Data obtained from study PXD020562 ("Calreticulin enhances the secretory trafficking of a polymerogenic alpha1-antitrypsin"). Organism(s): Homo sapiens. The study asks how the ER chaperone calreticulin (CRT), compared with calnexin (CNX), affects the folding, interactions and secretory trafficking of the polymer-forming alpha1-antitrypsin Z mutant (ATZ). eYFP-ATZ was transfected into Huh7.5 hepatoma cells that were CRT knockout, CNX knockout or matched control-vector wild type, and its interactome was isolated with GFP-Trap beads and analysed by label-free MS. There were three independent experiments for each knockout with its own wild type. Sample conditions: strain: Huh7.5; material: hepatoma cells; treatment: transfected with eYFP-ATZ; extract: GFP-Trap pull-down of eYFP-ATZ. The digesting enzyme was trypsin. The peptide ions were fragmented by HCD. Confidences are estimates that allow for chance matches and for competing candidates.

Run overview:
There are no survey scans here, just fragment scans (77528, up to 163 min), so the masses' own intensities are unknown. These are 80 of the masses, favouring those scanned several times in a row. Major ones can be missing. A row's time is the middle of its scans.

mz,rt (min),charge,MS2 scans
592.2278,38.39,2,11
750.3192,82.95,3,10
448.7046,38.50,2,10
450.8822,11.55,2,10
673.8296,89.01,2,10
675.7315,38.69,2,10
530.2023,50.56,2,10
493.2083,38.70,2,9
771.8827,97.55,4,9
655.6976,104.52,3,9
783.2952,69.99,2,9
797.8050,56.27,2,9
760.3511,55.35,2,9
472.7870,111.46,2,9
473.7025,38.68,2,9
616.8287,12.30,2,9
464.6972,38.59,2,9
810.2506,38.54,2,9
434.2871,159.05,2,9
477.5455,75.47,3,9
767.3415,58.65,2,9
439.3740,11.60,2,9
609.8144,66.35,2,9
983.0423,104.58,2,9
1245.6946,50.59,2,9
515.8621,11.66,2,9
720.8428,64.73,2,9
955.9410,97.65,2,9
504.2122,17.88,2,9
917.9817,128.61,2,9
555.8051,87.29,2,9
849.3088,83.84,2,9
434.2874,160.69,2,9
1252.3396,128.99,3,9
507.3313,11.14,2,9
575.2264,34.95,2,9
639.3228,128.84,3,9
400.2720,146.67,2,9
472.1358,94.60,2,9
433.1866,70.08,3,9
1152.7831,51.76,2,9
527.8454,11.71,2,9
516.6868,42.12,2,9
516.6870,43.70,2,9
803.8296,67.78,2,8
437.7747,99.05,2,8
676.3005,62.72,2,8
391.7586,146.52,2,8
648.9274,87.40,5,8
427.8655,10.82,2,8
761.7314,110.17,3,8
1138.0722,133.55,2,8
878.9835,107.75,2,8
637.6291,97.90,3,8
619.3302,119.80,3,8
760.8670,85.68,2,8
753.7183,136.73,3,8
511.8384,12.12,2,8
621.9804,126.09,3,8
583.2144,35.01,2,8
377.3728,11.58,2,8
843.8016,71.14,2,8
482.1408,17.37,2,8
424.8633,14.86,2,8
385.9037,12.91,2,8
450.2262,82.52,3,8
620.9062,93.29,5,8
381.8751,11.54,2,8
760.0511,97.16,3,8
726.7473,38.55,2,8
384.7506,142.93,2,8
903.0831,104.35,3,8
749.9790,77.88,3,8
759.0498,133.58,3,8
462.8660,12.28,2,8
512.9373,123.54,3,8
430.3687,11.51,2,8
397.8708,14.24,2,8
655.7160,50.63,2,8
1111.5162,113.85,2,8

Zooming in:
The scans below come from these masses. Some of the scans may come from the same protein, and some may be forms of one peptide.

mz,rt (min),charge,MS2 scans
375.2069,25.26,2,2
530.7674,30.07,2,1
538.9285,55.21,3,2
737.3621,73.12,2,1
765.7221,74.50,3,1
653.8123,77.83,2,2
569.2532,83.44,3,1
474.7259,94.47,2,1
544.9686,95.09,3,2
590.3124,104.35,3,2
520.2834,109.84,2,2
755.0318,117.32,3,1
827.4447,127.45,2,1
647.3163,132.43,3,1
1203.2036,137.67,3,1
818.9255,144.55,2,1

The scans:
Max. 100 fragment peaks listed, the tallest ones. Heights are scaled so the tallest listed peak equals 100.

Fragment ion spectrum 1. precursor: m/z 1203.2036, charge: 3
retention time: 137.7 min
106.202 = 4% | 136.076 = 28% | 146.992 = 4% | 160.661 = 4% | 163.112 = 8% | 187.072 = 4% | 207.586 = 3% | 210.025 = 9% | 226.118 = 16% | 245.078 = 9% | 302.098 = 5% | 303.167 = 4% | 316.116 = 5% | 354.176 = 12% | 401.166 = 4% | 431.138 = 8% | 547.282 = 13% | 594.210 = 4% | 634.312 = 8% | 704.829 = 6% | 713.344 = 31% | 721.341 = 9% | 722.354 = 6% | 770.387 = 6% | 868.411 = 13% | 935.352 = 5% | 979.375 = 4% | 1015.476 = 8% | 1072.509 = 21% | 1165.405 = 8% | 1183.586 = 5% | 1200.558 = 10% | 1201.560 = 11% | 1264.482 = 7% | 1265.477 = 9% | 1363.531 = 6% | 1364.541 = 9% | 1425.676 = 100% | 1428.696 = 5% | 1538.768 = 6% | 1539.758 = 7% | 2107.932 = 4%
What each peak is: 547.282 (y_5) | 634.312 (y_6) | 721.341 (y_7) | 868.411 (y_8) | 1015.476 (y_9) | 1072.509 (y_10) | 1200.558 (y_11) | 1425.676 (y_13) | 713.344 (y_13^2) | 1538.768 (y_14) | 935.352 (b_8) | 1165.405 (b_10) | 1264.482 (b_11) | 1363.531 (b_12) | 704.829 (y_13-17^2) | 187.072 (internal-DA) | 226.118 (internal-PQ) | 245.078 (internal-DE) | 302.098 (internal-DAD) | 316.116 (internal-ADE) | 354.176 (internal-PQQ) | 401.166 (internal-VDAD) | 431.138 (internal-DADE) | 136.076 (Y immonium) | 1201.560 (y_11 13C) | 1265.477 (b_11 13C) | 1364.541 (b_12 13C)
Match: ALMDEEDMDDVVDADEYLIPQQGFFSSPSTSR
Estimated probability: 0.90
From: Epidermal growth factor receptor (EGFR, P00533)

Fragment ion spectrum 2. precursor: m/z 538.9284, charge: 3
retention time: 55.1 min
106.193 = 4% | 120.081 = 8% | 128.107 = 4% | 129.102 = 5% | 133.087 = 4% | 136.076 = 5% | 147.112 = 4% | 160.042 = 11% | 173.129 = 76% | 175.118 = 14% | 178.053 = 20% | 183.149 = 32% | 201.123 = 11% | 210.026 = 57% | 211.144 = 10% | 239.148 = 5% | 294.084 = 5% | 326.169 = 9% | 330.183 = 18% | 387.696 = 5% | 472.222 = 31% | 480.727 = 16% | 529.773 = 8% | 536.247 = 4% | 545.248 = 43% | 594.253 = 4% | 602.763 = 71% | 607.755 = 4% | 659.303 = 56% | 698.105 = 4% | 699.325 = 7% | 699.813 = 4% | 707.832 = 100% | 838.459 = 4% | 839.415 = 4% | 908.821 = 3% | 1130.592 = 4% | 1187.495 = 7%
What each peak is: 175.118 (y_1) | 330.183 (y_5^2) | 387.696 (y_6^2) | 480.727 (y_8^2) | 545.248 (y_9^2) | 602.763 (y_10^2) | 659.303 (y_11^2) | 707.832 (y_12^2) | 472.222 (y_12^3) | 201.123 (b_2) | 536.247 (y_9-18^2) | 1187.495 (y_10-17) | 594.253 (y_10-17^2) | 173.129 (a_2) | 183.149 (internal-IP-28) | 211.144 (internal-IP) | 326.169 (internal-PLD)
Match: SIPLDEGEDEAQRR
Estimated probability: 0.99
From: Cytoplasmic dynein 1 heavy chain 1 (DYNC1H1, Q14204)

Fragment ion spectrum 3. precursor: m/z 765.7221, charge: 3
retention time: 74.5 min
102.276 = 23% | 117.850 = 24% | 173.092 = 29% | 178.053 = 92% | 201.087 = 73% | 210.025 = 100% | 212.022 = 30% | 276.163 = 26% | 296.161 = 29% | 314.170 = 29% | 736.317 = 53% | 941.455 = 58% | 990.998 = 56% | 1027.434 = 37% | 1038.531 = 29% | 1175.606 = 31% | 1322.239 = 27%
What each peak is: no assignments
Match: no confident match

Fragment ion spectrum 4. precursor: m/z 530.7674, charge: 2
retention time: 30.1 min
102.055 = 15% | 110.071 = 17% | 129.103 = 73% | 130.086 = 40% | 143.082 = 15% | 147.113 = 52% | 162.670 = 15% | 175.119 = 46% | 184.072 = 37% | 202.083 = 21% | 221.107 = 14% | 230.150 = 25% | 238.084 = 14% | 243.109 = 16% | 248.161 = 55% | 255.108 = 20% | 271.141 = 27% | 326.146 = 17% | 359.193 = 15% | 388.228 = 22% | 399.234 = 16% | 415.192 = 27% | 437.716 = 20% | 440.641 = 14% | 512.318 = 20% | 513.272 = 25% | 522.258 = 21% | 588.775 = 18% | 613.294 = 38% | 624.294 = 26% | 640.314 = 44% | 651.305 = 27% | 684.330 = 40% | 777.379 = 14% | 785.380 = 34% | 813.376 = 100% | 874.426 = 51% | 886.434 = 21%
What each peak is: 147.113 (y_1) | 248.161 (y_2) | 415.192 (b_3) | 613.294 (b_5) | 684.330 (b_6) | 813.376 (b_7) | 129.103 (y_1-18) | 130.086 (y_1-17) | 230.150 (y_2-18) | 359.193 (y_3-18) | 785.380 (a_7) | 522.258 (prec-17^2) | 102.055 (E immonium)
Match: REEPTAETK
Estimated probability: 0.98
From: tRNA (adenine(58)-N(1))-methyltransferase non-catalytic subunit TRM6 (TRMT6, Q9UJA5)

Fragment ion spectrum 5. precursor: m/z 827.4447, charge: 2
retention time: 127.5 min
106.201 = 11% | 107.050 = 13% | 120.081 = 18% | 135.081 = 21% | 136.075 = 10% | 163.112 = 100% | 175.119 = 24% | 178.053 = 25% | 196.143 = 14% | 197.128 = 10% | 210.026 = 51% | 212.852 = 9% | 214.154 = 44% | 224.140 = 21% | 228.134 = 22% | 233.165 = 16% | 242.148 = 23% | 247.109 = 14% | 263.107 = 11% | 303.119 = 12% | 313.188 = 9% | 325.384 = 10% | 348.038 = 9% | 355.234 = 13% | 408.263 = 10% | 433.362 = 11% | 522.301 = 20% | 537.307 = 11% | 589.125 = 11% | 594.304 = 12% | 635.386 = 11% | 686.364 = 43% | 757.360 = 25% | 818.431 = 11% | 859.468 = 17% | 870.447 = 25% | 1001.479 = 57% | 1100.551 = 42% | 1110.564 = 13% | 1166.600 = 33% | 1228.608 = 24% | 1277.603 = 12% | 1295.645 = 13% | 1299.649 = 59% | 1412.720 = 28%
What each peak is: 175.119 (y_1) | 594.304 (y_5) | 757.360 (y_6) | 870.447 (y_7) | 1001.479 (y_8) | 1100.551 (y_9) | 1228.608 (y_10) | 1299.649 (y_11) | 1412.720 (y_12) | 242.148 (b_2) | 355.234 (b_3) | 224.140 (b_2-18) | 408.263 (b_4-18) | 537.307 (b_5-17) | 635.386 (b_6-18) | 214.154 (a_2) | 818.431 (prec-18^2) | 228.134 (internal-QV) | 313.188 (internal-IAQ) | 120.081 (F immonium) | 136.075 (Y immonium)
Match: QLIAQVMLYSQGFR
Estimated probability: 0.99
From: Cytoplasmic dynein 1 heavy chain 1 (DYNC1H1, Q14204)

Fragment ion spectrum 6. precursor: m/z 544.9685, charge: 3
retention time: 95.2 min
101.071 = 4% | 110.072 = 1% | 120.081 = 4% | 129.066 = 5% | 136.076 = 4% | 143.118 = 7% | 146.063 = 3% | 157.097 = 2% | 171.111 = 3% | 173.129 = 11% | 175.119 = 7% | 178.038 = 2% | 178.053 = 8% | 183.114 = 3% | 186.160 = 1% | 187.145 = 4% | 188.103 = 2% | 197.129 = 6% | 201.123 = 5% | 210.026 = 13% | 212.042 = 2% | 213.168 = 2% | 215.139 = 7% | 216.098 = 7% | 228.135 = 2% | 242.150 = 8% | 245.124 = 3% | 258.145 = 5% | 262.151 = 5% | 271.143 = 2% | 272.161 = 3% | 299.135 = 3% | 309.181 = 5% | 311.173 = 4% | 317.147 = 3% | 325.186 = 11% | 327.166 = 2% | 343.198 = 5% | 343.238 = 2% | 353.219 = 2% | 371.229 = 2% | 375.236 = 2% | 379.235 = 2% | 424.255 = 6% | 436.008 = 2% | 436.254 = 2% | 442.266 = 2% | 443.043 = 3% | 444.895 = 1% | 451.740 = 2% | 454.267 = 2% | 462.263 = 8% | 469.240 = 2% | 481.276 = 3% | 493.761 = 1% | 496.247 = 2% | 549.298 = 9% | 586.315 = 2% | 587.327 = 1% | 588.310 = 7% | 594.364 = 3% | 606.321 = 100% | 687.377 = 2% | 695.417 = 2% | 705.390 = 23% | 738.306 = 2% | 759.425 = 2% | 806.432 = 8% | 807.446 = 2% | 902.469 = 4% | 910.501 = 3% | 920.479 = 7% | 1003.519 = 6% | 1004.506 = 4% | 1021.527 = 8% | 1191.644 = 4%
What each peak is: 175.119 (y_1) | 262.151 (y_2) | 375.236 (y_3) | 462.263 (y_4) | 549.298 (y_5) | 606.321 (y_6) | 705.390 (y_7) | 806.432 (y_8) | 920.479 (y_9) | 1021.527 (y_10) | 1191.644 (y_12) | 129.066 (b_2) | 242.150 (b_3) | 343.198 (b_4) | 442.266 (b_5) | 245.124 (y_2-17) | 588.310 (y_6-18) | 687.377 (y_7-18) | 902.469 (y_9-18) | 451.740 (y_9-18^2) | 1003.519 (y_10-18) | 1004.506 (y_10-17) | 325.186 (b_4-18) | 424.255 (b_5-18) | 481.276 (b_6-18) | 594.364 (b_7-18) | 695.417 (b_8-18) | 910.501 (b_10-18) | 101.071 (a_2) | 143.118 (internal-GI-28) | 157.097 (internal-VG) | 171.111 (internal-GI) | 173.129 (internal-TV-28) | 183.114 (internal-TV-18) | 187.145 (internal-LT-28) | 188.103 (internal-TN-28) | 197.129 (internal-LT-18) | 201.123 (internal-TV) | 215.139 (internal-LT) | 216.098 (internal-TN) | 258.145 (internal-TVG) | 272.161 (internal-GIT) | 299.135 (internal-TNT-18) | 317.147 (internal-TNT) | 371.229 (internal-LTVG)
Match: GALTVGITNTVGSSISR
Estimated probability: 0.99
From: Glutamine--fructose-6-phosphate aminotransferase [isomerizing] 1 (GFPT1, Q06210)

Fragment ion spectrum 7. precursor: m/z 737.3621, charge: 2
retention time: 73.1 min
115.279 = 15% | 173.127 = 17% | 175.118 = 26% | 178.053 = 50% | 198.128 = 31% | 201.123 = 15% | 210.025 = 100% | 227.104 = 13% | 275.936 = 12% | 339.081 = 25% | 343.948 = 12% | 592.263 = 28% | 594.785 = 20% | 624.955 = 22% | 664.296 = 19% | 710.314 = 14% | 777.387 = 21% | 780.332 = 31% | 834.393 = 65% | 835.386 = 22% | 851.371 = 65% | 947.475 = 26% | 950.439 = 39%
What each peak is: 175.118 (y_1) | 664.296 (y_6) | 777.387 (y_7) | 834.393 (y_8) | 947.475 (y_9) | 594.785 (y_12^2) | 201.123 (a_2)
Match: VEGPGSLGLEESGSR
Estimated probability: 0.90
From: Nuclear inhibitor of protein phosphatase 1 (PPP1R8, Q12972)

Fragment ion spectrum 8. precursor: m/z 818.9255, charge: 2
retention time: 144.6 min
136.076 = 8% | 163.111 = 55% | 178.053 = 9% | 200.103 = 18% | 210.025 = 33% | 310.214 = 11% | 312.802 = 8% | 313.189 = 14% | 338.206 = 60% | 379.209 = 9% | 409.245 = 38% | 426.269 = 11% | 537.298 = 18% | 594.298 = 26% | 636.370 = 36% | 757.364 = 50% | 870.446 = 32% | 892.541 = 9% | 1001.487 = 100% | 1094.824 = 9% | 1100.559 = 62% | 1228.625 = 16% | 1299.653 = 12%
Against scan 5, the neutral mass is about 17.04 Da lighter. The peaks in common include that scan's y_5, y_6, y_7, y_8, y_9, y_10 and y_11.
What each peak is: 379.209 (y_3) | 594.298 (y_5) | 757.364 (y_6) | 870.446 (y_7) | 1001.487 (y_8) | 1100.559 (y_9) | 1228.625 (y_10) | 1299.653 (y_11) | 338.206 (b_3) | 409.245 (b_4) | 537.298 (b_5) | 636.370 (b_6) | 310.214 (a_3) | 200.103 (internal-AQ) | 313.189 (internal-IAQ) | 426.269 (internal-LIAQ) | 136.076 (Y immonium)
Match: (pyro)-QLIAQVMLYSQGFR
Estimated probability: 0.99
From: Cytoplasmic dynein 1 heavy chain 1 (DYNC1H1, Q14204)

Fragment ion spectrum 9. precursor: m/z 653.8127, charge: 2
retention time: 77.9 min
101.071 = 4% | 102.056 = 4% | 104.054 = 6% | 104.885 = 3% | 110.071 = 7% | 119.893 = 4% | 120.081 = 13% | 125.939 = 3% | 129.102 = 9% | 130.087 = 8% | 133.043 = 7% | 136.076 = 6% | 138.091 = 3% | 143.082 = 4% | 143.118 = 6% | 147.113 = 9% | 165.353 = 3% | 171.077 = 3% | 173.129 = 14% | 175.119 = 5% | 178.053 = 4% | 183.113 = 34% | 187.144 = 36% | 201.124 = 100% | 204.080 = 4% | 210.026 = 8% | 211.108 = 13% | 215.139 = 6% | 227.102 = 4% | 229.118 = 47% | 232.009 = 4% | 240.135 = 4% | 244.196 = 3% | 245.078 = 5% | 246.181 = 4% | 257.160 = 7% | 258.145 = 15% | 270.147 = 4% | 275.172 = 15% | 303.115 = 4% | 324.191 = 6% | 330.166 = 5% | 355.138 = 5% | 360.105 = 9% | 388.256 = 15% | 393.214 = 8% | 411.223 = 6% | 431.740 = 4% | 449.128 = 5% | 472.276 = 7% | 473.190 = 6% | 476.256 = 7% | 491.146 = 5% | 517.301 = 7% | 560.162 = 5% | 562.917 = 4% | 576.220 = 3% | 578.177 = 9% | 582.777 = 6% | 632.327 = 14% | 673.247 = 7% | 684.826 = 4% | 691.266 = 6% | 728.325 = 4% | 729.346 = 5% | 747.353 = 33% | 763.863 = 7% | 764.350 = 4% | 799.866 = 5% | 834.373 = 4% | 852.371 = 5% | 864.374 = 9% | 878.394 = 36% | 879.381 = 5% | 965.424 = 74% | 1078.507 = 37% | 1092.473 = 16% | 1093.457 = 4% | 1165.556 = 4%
What each peak is: 147.113 (y_1) | 275.172 (y_2) | 388.256 (y_3) | 517.301 (y_4) | 632.327 (y_5) | 747.353 (y_6) | 878.394 (y_7) | 965.424 (y_8) | 1078.507 (y_9) | 229.118 (b_2) | 129.102 (y_1-18) | 130.087 (y_1-17) | 257.160 (y_2-18) | 258.145 (y_2-17) | 729.346 (y_6-18) | 211.108 (b_2-18) | 324.191 (b_3-18) | 411.223 (b_4-18) | 102.056 (a_1) | 201.124 (a_2) | 245.078 (internal-DE) | 360.105 (internal-DDE) | 473.190 (internal-DDEI) | 491.146 (internal-MDDE) | 101.071 (Q immonium) | 104.054 (M immonium)
Match: EVLSMDDEIQK
Estimated probability: 0.99
From: Glutamine--fructose-6-phosphate aminotransferase [isomerizing] 1 (GFPT1, Q06210)

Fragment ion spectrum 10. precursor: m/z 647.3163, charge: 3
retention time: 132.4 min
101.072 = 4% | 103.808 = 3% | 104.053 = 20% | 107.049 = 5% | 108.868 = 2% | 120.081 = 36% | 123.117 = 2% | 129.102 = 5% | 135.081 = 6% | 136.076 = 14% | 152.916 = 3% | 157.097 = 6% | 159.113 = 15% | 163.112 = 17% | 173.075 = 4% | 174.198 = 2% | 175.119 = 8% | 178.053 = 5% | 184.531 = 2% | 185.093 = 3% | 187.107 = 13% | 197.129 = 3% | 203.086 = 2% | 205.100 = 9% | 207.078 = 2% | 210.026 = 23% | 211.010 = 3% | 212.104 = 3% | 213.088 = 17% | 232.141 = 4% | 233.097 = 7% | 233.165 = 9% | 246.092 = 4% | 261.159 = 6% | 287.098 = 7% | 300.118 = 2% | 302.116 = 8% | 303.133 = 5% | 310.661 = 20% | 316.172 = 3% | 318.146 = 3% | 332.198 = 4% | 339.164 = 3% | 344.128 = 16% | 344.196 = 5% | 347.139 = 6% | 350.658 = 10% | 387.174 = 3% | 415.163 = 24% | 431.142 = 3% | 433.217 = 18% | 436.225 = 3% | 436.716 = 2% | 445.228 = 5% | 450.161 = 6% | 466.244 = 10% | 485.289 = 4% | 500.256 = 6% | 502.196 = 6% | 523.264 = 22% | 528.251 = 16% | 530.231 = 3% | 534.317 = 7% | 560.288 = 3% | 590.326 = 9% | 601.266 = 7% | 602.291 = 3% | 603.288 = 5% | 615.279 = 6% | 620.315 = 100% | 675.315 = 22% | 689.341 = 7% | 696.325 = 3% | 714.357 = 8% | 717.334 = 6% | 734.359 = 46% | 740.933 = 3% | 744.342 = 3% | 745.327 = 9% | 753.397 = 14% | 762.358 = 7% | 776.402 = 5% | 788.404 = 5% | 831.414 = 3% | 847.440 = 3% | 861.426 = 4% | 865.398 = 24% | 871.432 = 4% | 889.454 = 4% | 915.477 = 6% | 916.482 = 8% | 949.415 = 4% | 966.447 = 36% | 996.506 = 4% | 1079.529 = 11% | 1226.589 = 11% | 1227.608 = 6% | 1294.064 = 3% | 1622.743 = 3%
What each peak is: 175.119 (y_1) | 232.141 (y_2) | 466.244 (y_4) | 523.264 (y_5) | 620.315 (y_6) | 310.661 (y_6^2) | 734.359 (y_7) | 865.398 (y_8) | 966.447 (y_9) | 1079.529 (y_10) | 1226.589 (y_11) | 187.107 (b_2) | 530.231 (b_5) | 601.266 (b_6) | 714.357 (b_7) | 861.426 (b_8) | 603.288 (y_6-17) | 717.334 (y_7-17) | 949.415 (y_9-17) | 159.113 (a_2) | 157.097 (internal-SP-28) | 185.093 (internal-SP) | 203.086 (internal-MA) | 205.100 (internal-TM-28) | 212.104 (internal-NP) | 213.088 (internal-PD) | 233.097 (internal-TM) | 233.165 (internal-IF-28) | 246.092 (internal-MN) | 261.159 (internal-IF) | 300.118 (internal-SPD) | 316.172 (internal-MAI) | 318.146 (internal-PGY) | 332.198 (internal-AIF) | 344.128 (internal-PDM) | 347.139 (internal-TMN) | 415.163 (internal-PDMA) | 528.251 (internal-PDMAI) | 675.315 (internal-PDMAIF) | 104.053 (M immonium) | 120.081 (F immonium) | 136.076 (Y immonium)
Match: VSPDMAIFITMNPGYAGR
Estimated probability: 0.99
From: Cytoplasmic dynein 1 heavy chain 1 (DYNC1H1, Q14204)

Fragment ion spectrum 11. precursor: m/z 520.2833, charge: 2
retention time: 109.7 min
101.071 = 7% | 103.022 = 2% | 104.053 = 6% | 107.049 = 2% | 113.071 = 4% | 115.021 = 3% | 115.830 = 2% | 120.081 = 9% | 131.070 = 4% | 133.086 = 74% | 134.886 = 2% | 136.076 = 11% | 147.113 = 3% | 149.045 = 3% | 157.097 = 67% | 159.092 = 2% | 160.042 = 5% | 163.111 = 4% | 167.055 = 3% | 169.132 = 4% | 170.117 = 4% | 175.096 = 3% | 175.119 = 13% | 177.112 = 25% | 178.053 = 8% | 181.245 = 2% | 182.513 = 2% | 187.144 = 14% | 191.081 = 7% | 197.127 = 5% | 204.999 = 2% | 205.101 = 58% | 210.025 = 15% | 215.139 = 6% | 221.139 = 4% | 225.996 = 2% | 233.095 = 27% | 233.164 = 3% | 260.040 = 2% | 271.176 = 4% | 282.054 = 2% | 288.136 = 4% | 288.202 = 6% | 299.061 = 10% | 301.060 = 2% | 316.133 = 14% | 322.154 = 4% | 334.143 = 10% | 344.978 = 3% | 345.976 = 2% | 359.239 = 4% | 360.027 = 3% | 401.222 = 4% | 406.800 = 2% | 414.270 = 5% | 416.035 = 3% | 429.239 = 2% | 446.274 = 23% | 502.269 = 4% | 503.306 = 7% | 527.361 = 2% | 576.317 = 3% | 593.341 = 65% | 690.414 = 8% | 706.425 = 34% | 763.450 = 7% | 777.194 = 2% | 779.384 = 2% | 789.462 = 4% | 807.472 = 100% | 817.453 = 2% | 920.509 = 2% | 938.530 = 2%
What each peak is: 175.119 (y_1) | 288.202 (y_2) | 359.239 (y_3) | 446.274 (y_4) | 593.341 (y_5) | 706.425 (y_6) | 807.472 (y_7) | 233.095 (b_2) | 334.143 (b_3) | 271.176 (y_2-17) | 576.317 (y_5-17) | 789.462 (y_7-18) | 920.509 (y_8-18) | 316.133 (b_3-18) | 205.101 (a_2) | 187.144 (internal-TL-28) | 197.127 (internal-TL-18) | 215.139 (internal-TL) | 104.053 (M immonium) | 120.081 (F immonium)
Match: TMTLFSALR
Estimated probability: 0.99
From: Cytoplasmic dynein 1 heavy chain 1 (DYNC1H1, Q14204)

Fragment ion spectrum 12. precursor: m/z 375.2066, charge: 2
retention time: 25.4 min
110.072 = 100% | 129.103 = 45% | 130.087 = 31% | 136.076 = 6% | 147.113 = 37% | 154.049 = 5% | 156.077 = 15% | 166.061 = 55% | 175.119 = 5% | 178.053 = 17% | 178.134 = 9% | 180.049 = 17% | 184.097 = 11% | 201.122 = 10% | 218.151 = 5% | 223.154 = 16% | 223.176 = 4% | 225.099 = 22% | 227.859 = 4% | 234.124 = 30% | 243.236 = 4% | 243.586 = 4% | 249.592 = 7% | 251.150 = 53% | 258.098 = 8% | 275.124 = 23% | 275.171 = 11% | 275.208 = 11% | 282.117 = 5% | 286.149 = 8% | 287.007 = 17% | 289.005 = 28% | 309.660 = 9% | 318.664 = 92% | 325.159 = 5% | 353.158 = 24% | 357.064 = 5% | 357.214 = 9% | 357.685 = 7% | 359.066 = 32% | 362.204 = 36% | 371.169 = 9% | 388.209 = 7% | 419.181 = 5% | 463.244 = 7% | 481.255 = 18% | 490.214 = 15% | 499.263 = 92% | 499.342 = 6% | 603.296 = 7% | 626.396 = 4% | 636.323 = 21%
What each peak is: 147.113 (y_1) | 218.151 (y_2) | 275.171 (y_3) | 362.204 (y_4) | 499.263 (y_5) | 636.323 (y_6) | 318.664 (y_6^2) | 251.150 (b_2) | 388.209 (b_3) | 603.296 (b_6) | 129.103 (y_1-18) | 130.087 (y_1-17) | 201.122 (y_2-17) | 481.255 (y_5-18) | 309.660 (y_6-18^2) | 223.154 (a_2) | 225.099 (internal-HS) | 275.124 (internal-HH) | 282.117 (internal-HSG) | 353.158 (internal-HSGA) | 419.181 (internal-HHSG) | 110.072 (H immonium)
Match: IHHSGAK
Estimated probability: 0.99
From: T-complex protein 1 subunit eta (CCT7, Q99832)

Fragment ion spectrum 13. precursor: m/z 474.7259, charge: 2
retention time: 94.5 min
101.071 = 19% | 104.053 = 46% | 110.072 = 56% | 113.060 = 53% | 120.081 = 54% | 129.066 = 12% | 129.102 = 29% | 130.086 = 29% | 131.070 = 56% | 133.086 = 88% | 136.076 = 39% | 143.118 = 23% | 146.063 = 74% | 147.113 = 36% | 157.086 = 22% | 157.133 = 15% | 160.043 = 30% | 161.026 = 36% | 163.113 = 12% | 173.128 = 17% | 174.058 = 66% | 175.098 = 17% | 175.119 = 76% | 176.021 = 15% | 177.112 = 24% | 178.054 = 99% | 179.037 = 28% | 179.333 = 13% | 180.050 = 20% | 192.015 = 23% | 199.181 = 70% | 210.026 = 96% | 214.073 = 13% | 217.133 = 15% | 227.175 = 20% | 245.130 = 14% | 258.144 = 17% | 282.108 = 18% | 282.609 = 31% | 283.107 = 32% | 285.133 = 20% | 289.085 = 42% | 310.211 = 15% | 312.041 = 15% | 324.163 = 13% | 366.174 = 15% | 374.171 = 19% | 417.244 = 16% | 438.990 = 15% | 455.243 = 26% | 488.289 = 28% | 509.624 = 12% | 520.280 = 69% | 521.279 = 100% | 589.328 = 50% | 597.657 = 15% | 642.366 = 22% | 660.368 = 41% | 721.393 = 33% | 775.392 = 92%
What each peak is: 175.119 (y_1) | 417.244 (y_3) | 589.328 (y_5) | 660.368 (y_6) | 775.392 (y_7) | 174.058 (b_1) | 289.085 (b_2) | 146.063 (a_1) | 104.053 (M immonium)
Match: (ac)-MDATALER
Estimated probability: 0.99
From: Calpain-7 (CAPN7, Q9Y6W3)

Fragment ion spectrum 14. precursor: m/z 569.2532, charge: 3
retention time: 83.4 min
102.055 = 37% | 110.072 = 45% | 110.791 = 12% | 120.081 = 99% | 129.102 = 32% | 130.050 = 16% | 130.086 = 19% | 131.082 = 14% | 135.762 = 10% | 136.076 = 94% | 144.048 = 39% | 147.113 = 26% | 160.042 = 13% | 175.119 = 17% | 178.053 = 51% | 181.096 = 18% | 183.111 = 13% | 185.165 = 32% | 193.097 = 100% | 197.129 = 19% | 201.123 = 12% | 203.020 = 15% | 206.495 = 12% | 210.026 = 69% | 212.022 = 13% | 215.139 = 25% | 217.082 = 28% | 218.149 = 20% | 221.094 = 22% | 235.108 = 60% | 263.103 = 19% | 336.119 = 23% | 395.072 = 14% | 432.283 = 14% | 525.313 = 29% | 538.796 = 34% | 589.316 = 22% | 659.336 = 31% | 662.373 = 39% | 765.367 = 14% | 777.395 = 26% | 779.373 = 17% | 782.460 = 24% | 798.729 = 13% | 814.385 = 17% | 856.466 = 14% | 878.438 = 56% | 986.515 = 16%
What each peak is: 147.113 (y_1) | 218.149 (y_2) | 432.283 (y_4) | 662.373 (y_6) | 777.395 (y_7) | 878.438 (y_8) | 221.094 (b_2) | 336.119 (b_3) | 129.102 (y_1-18) | 130.086 (y_1-17) | 201.123 (y_2-17) | 193.097 (a_2) | 102.055 (E immonium) | 120.081 (F immonium) | 136.076 (Y immonium)
Match: GYDFESETDTETIAK
Estimated probability: 0.99
From: Glutamine--fructose-6-phosphate aminotransferase [isomerizing] 1 (GFPT1, Q06210)

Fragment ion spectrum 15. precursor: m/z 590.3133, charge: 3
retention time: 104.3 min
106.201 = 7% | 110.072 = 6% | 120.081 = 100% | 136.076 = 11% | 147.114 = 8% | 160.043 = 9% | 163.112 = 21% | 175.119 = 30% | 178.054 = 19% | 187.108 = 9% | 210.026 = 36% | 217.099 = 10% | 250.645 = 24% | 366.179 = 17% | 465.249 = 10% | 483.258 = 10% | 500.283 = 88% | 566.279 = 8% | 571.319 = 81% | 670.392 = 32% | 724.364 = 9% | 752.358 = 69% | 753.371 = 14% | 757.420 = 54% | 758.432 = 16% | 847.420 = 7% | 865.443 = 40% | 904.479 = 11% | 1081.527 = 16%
What each peak is: 175.119 (y_1) | 500.283 (y_4) | 250.645 (y_4^2) | 571.319 (y_5) | 670.392 (y_6) | 757.420 (y_7) | 904.479 (y_8) | 366.179 (b_3) | 465.249 (b_4) | 752.358 (b_7) | 865.443 (b_8) | 483.258 (y_4-17) | 847.420 (b_8-18) | 1081.527 (b_10-18) | 724.364 (a_7) | 187.108 (internal-SV) | 110.072 (H immonium) | 120.081 (F immonium)
Match: IDHVTGEIFSVAPLDR
Estimated probability: 0.99
From: Cadherin-17 (CDH17, Q12864)

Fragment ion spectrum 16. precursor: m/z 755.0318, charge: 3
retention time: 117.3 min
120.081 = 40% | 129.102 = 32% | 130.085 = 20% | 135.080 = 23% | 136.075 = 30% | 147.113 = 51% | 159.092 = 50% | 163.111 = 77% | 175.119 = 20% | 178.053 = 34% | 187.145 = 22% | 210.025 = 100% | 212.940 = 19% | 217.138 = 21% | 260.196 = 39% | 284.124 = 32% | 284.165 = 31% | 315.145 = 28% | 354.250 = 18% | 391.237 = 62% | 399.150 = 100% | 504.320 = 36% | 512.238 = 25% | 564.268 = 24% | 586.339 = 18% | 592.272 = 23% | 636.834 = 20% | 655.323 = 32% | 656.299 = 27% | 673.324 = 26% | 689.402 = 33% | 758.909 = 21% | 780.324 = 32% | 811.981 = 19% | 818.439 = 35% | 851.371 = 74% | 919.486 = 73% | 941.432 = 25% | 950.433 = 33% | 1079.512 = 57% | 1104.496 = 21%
What each peak is: 147.113 (y_1) | 260.196 (y_2) | 391.237 (y_3) | 504.320 (y_4) | 689.402 (y_6) | 818.439 (y_7) | 919.486 (y_8) | 1079.512 (y_9) | 315.145 (b_2) | 673.324 (b_6) | 129.102 (y_1-18) | 130.085 (y_1-17) | 655.323 (b_6-18) | 656.299 (b_6-17) | 284.124 (internal-PAD) | 399.150 (internal-PADD) | 512.238 (internal-PADDL) | 159.092 (W immonium)
Match: WQASSLPADDLC(cam)TENAIMLK
Estimated probability: 0.99
From: Cytoplasmic dynein 1 heavy chain 1 (DYNC1H1, Q14204)

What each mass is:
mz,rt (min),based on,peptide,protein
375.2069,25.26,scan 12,IHHSGAK,CCT7
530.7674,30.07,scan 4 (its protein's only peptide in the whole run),REEPTAETK,TRMT6 (rests on one peptide)
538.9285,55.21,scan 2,SIPLDEGEDEAQRR,DYNC1H1
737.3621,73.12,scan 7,VEGPGSLGLEESGSR,PPP1R8
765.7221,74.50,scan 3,not assigned,-
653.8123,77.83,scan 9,EVLSMDDEIQK,GFPT1
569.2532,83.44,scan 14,GYDFESETDTETIAK,GFPT1
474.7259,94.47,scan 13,(ac)-MDATALER,CAPN7
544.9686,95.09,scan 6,GALTVGITNTVGSSISR,GFPT1
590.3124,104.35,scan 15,IDHVTGEIFSVAPLDR,CDH17
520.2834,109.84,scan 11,TMTLFSALR,DYNC1H1
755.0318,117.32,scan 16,WQASSLPADDLC(cam)TENAIMLK,DYNC1H1
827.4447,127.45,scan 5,QLIAQVMLYSQGFR,DYNC1H1
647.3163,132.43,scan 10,VSPDMAIFITMNPGYAGR,DYNC1H1
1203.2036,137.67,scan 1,ALMDEEDMDDVVDADEYLIPQQGFFSSPSTSR,EGFR
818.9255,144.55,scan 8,(pyro)-QLIAQVMLYSQGFR,DYNC1H1

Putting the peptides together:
- Scans 2, 5, 8, 10, 11 and 16: 5 peptides of Cytoplasmic dynein 1 heavy chain 1 (DYNC1H1, Q14204). These scans cover residues 2008-2025, 2047-2060, 2384-2397, 2602-2610 and 3562-3581 of its 4646 residues.
- Scans 6, 9 and 14: 3 peptides of Glutamine--fructose-6-phosphate aminotransferase [isomerizing] 1 (GFPT1, Q06210). These scans cover residues 140-154, 458-474 and 537-547 of its 699 residues.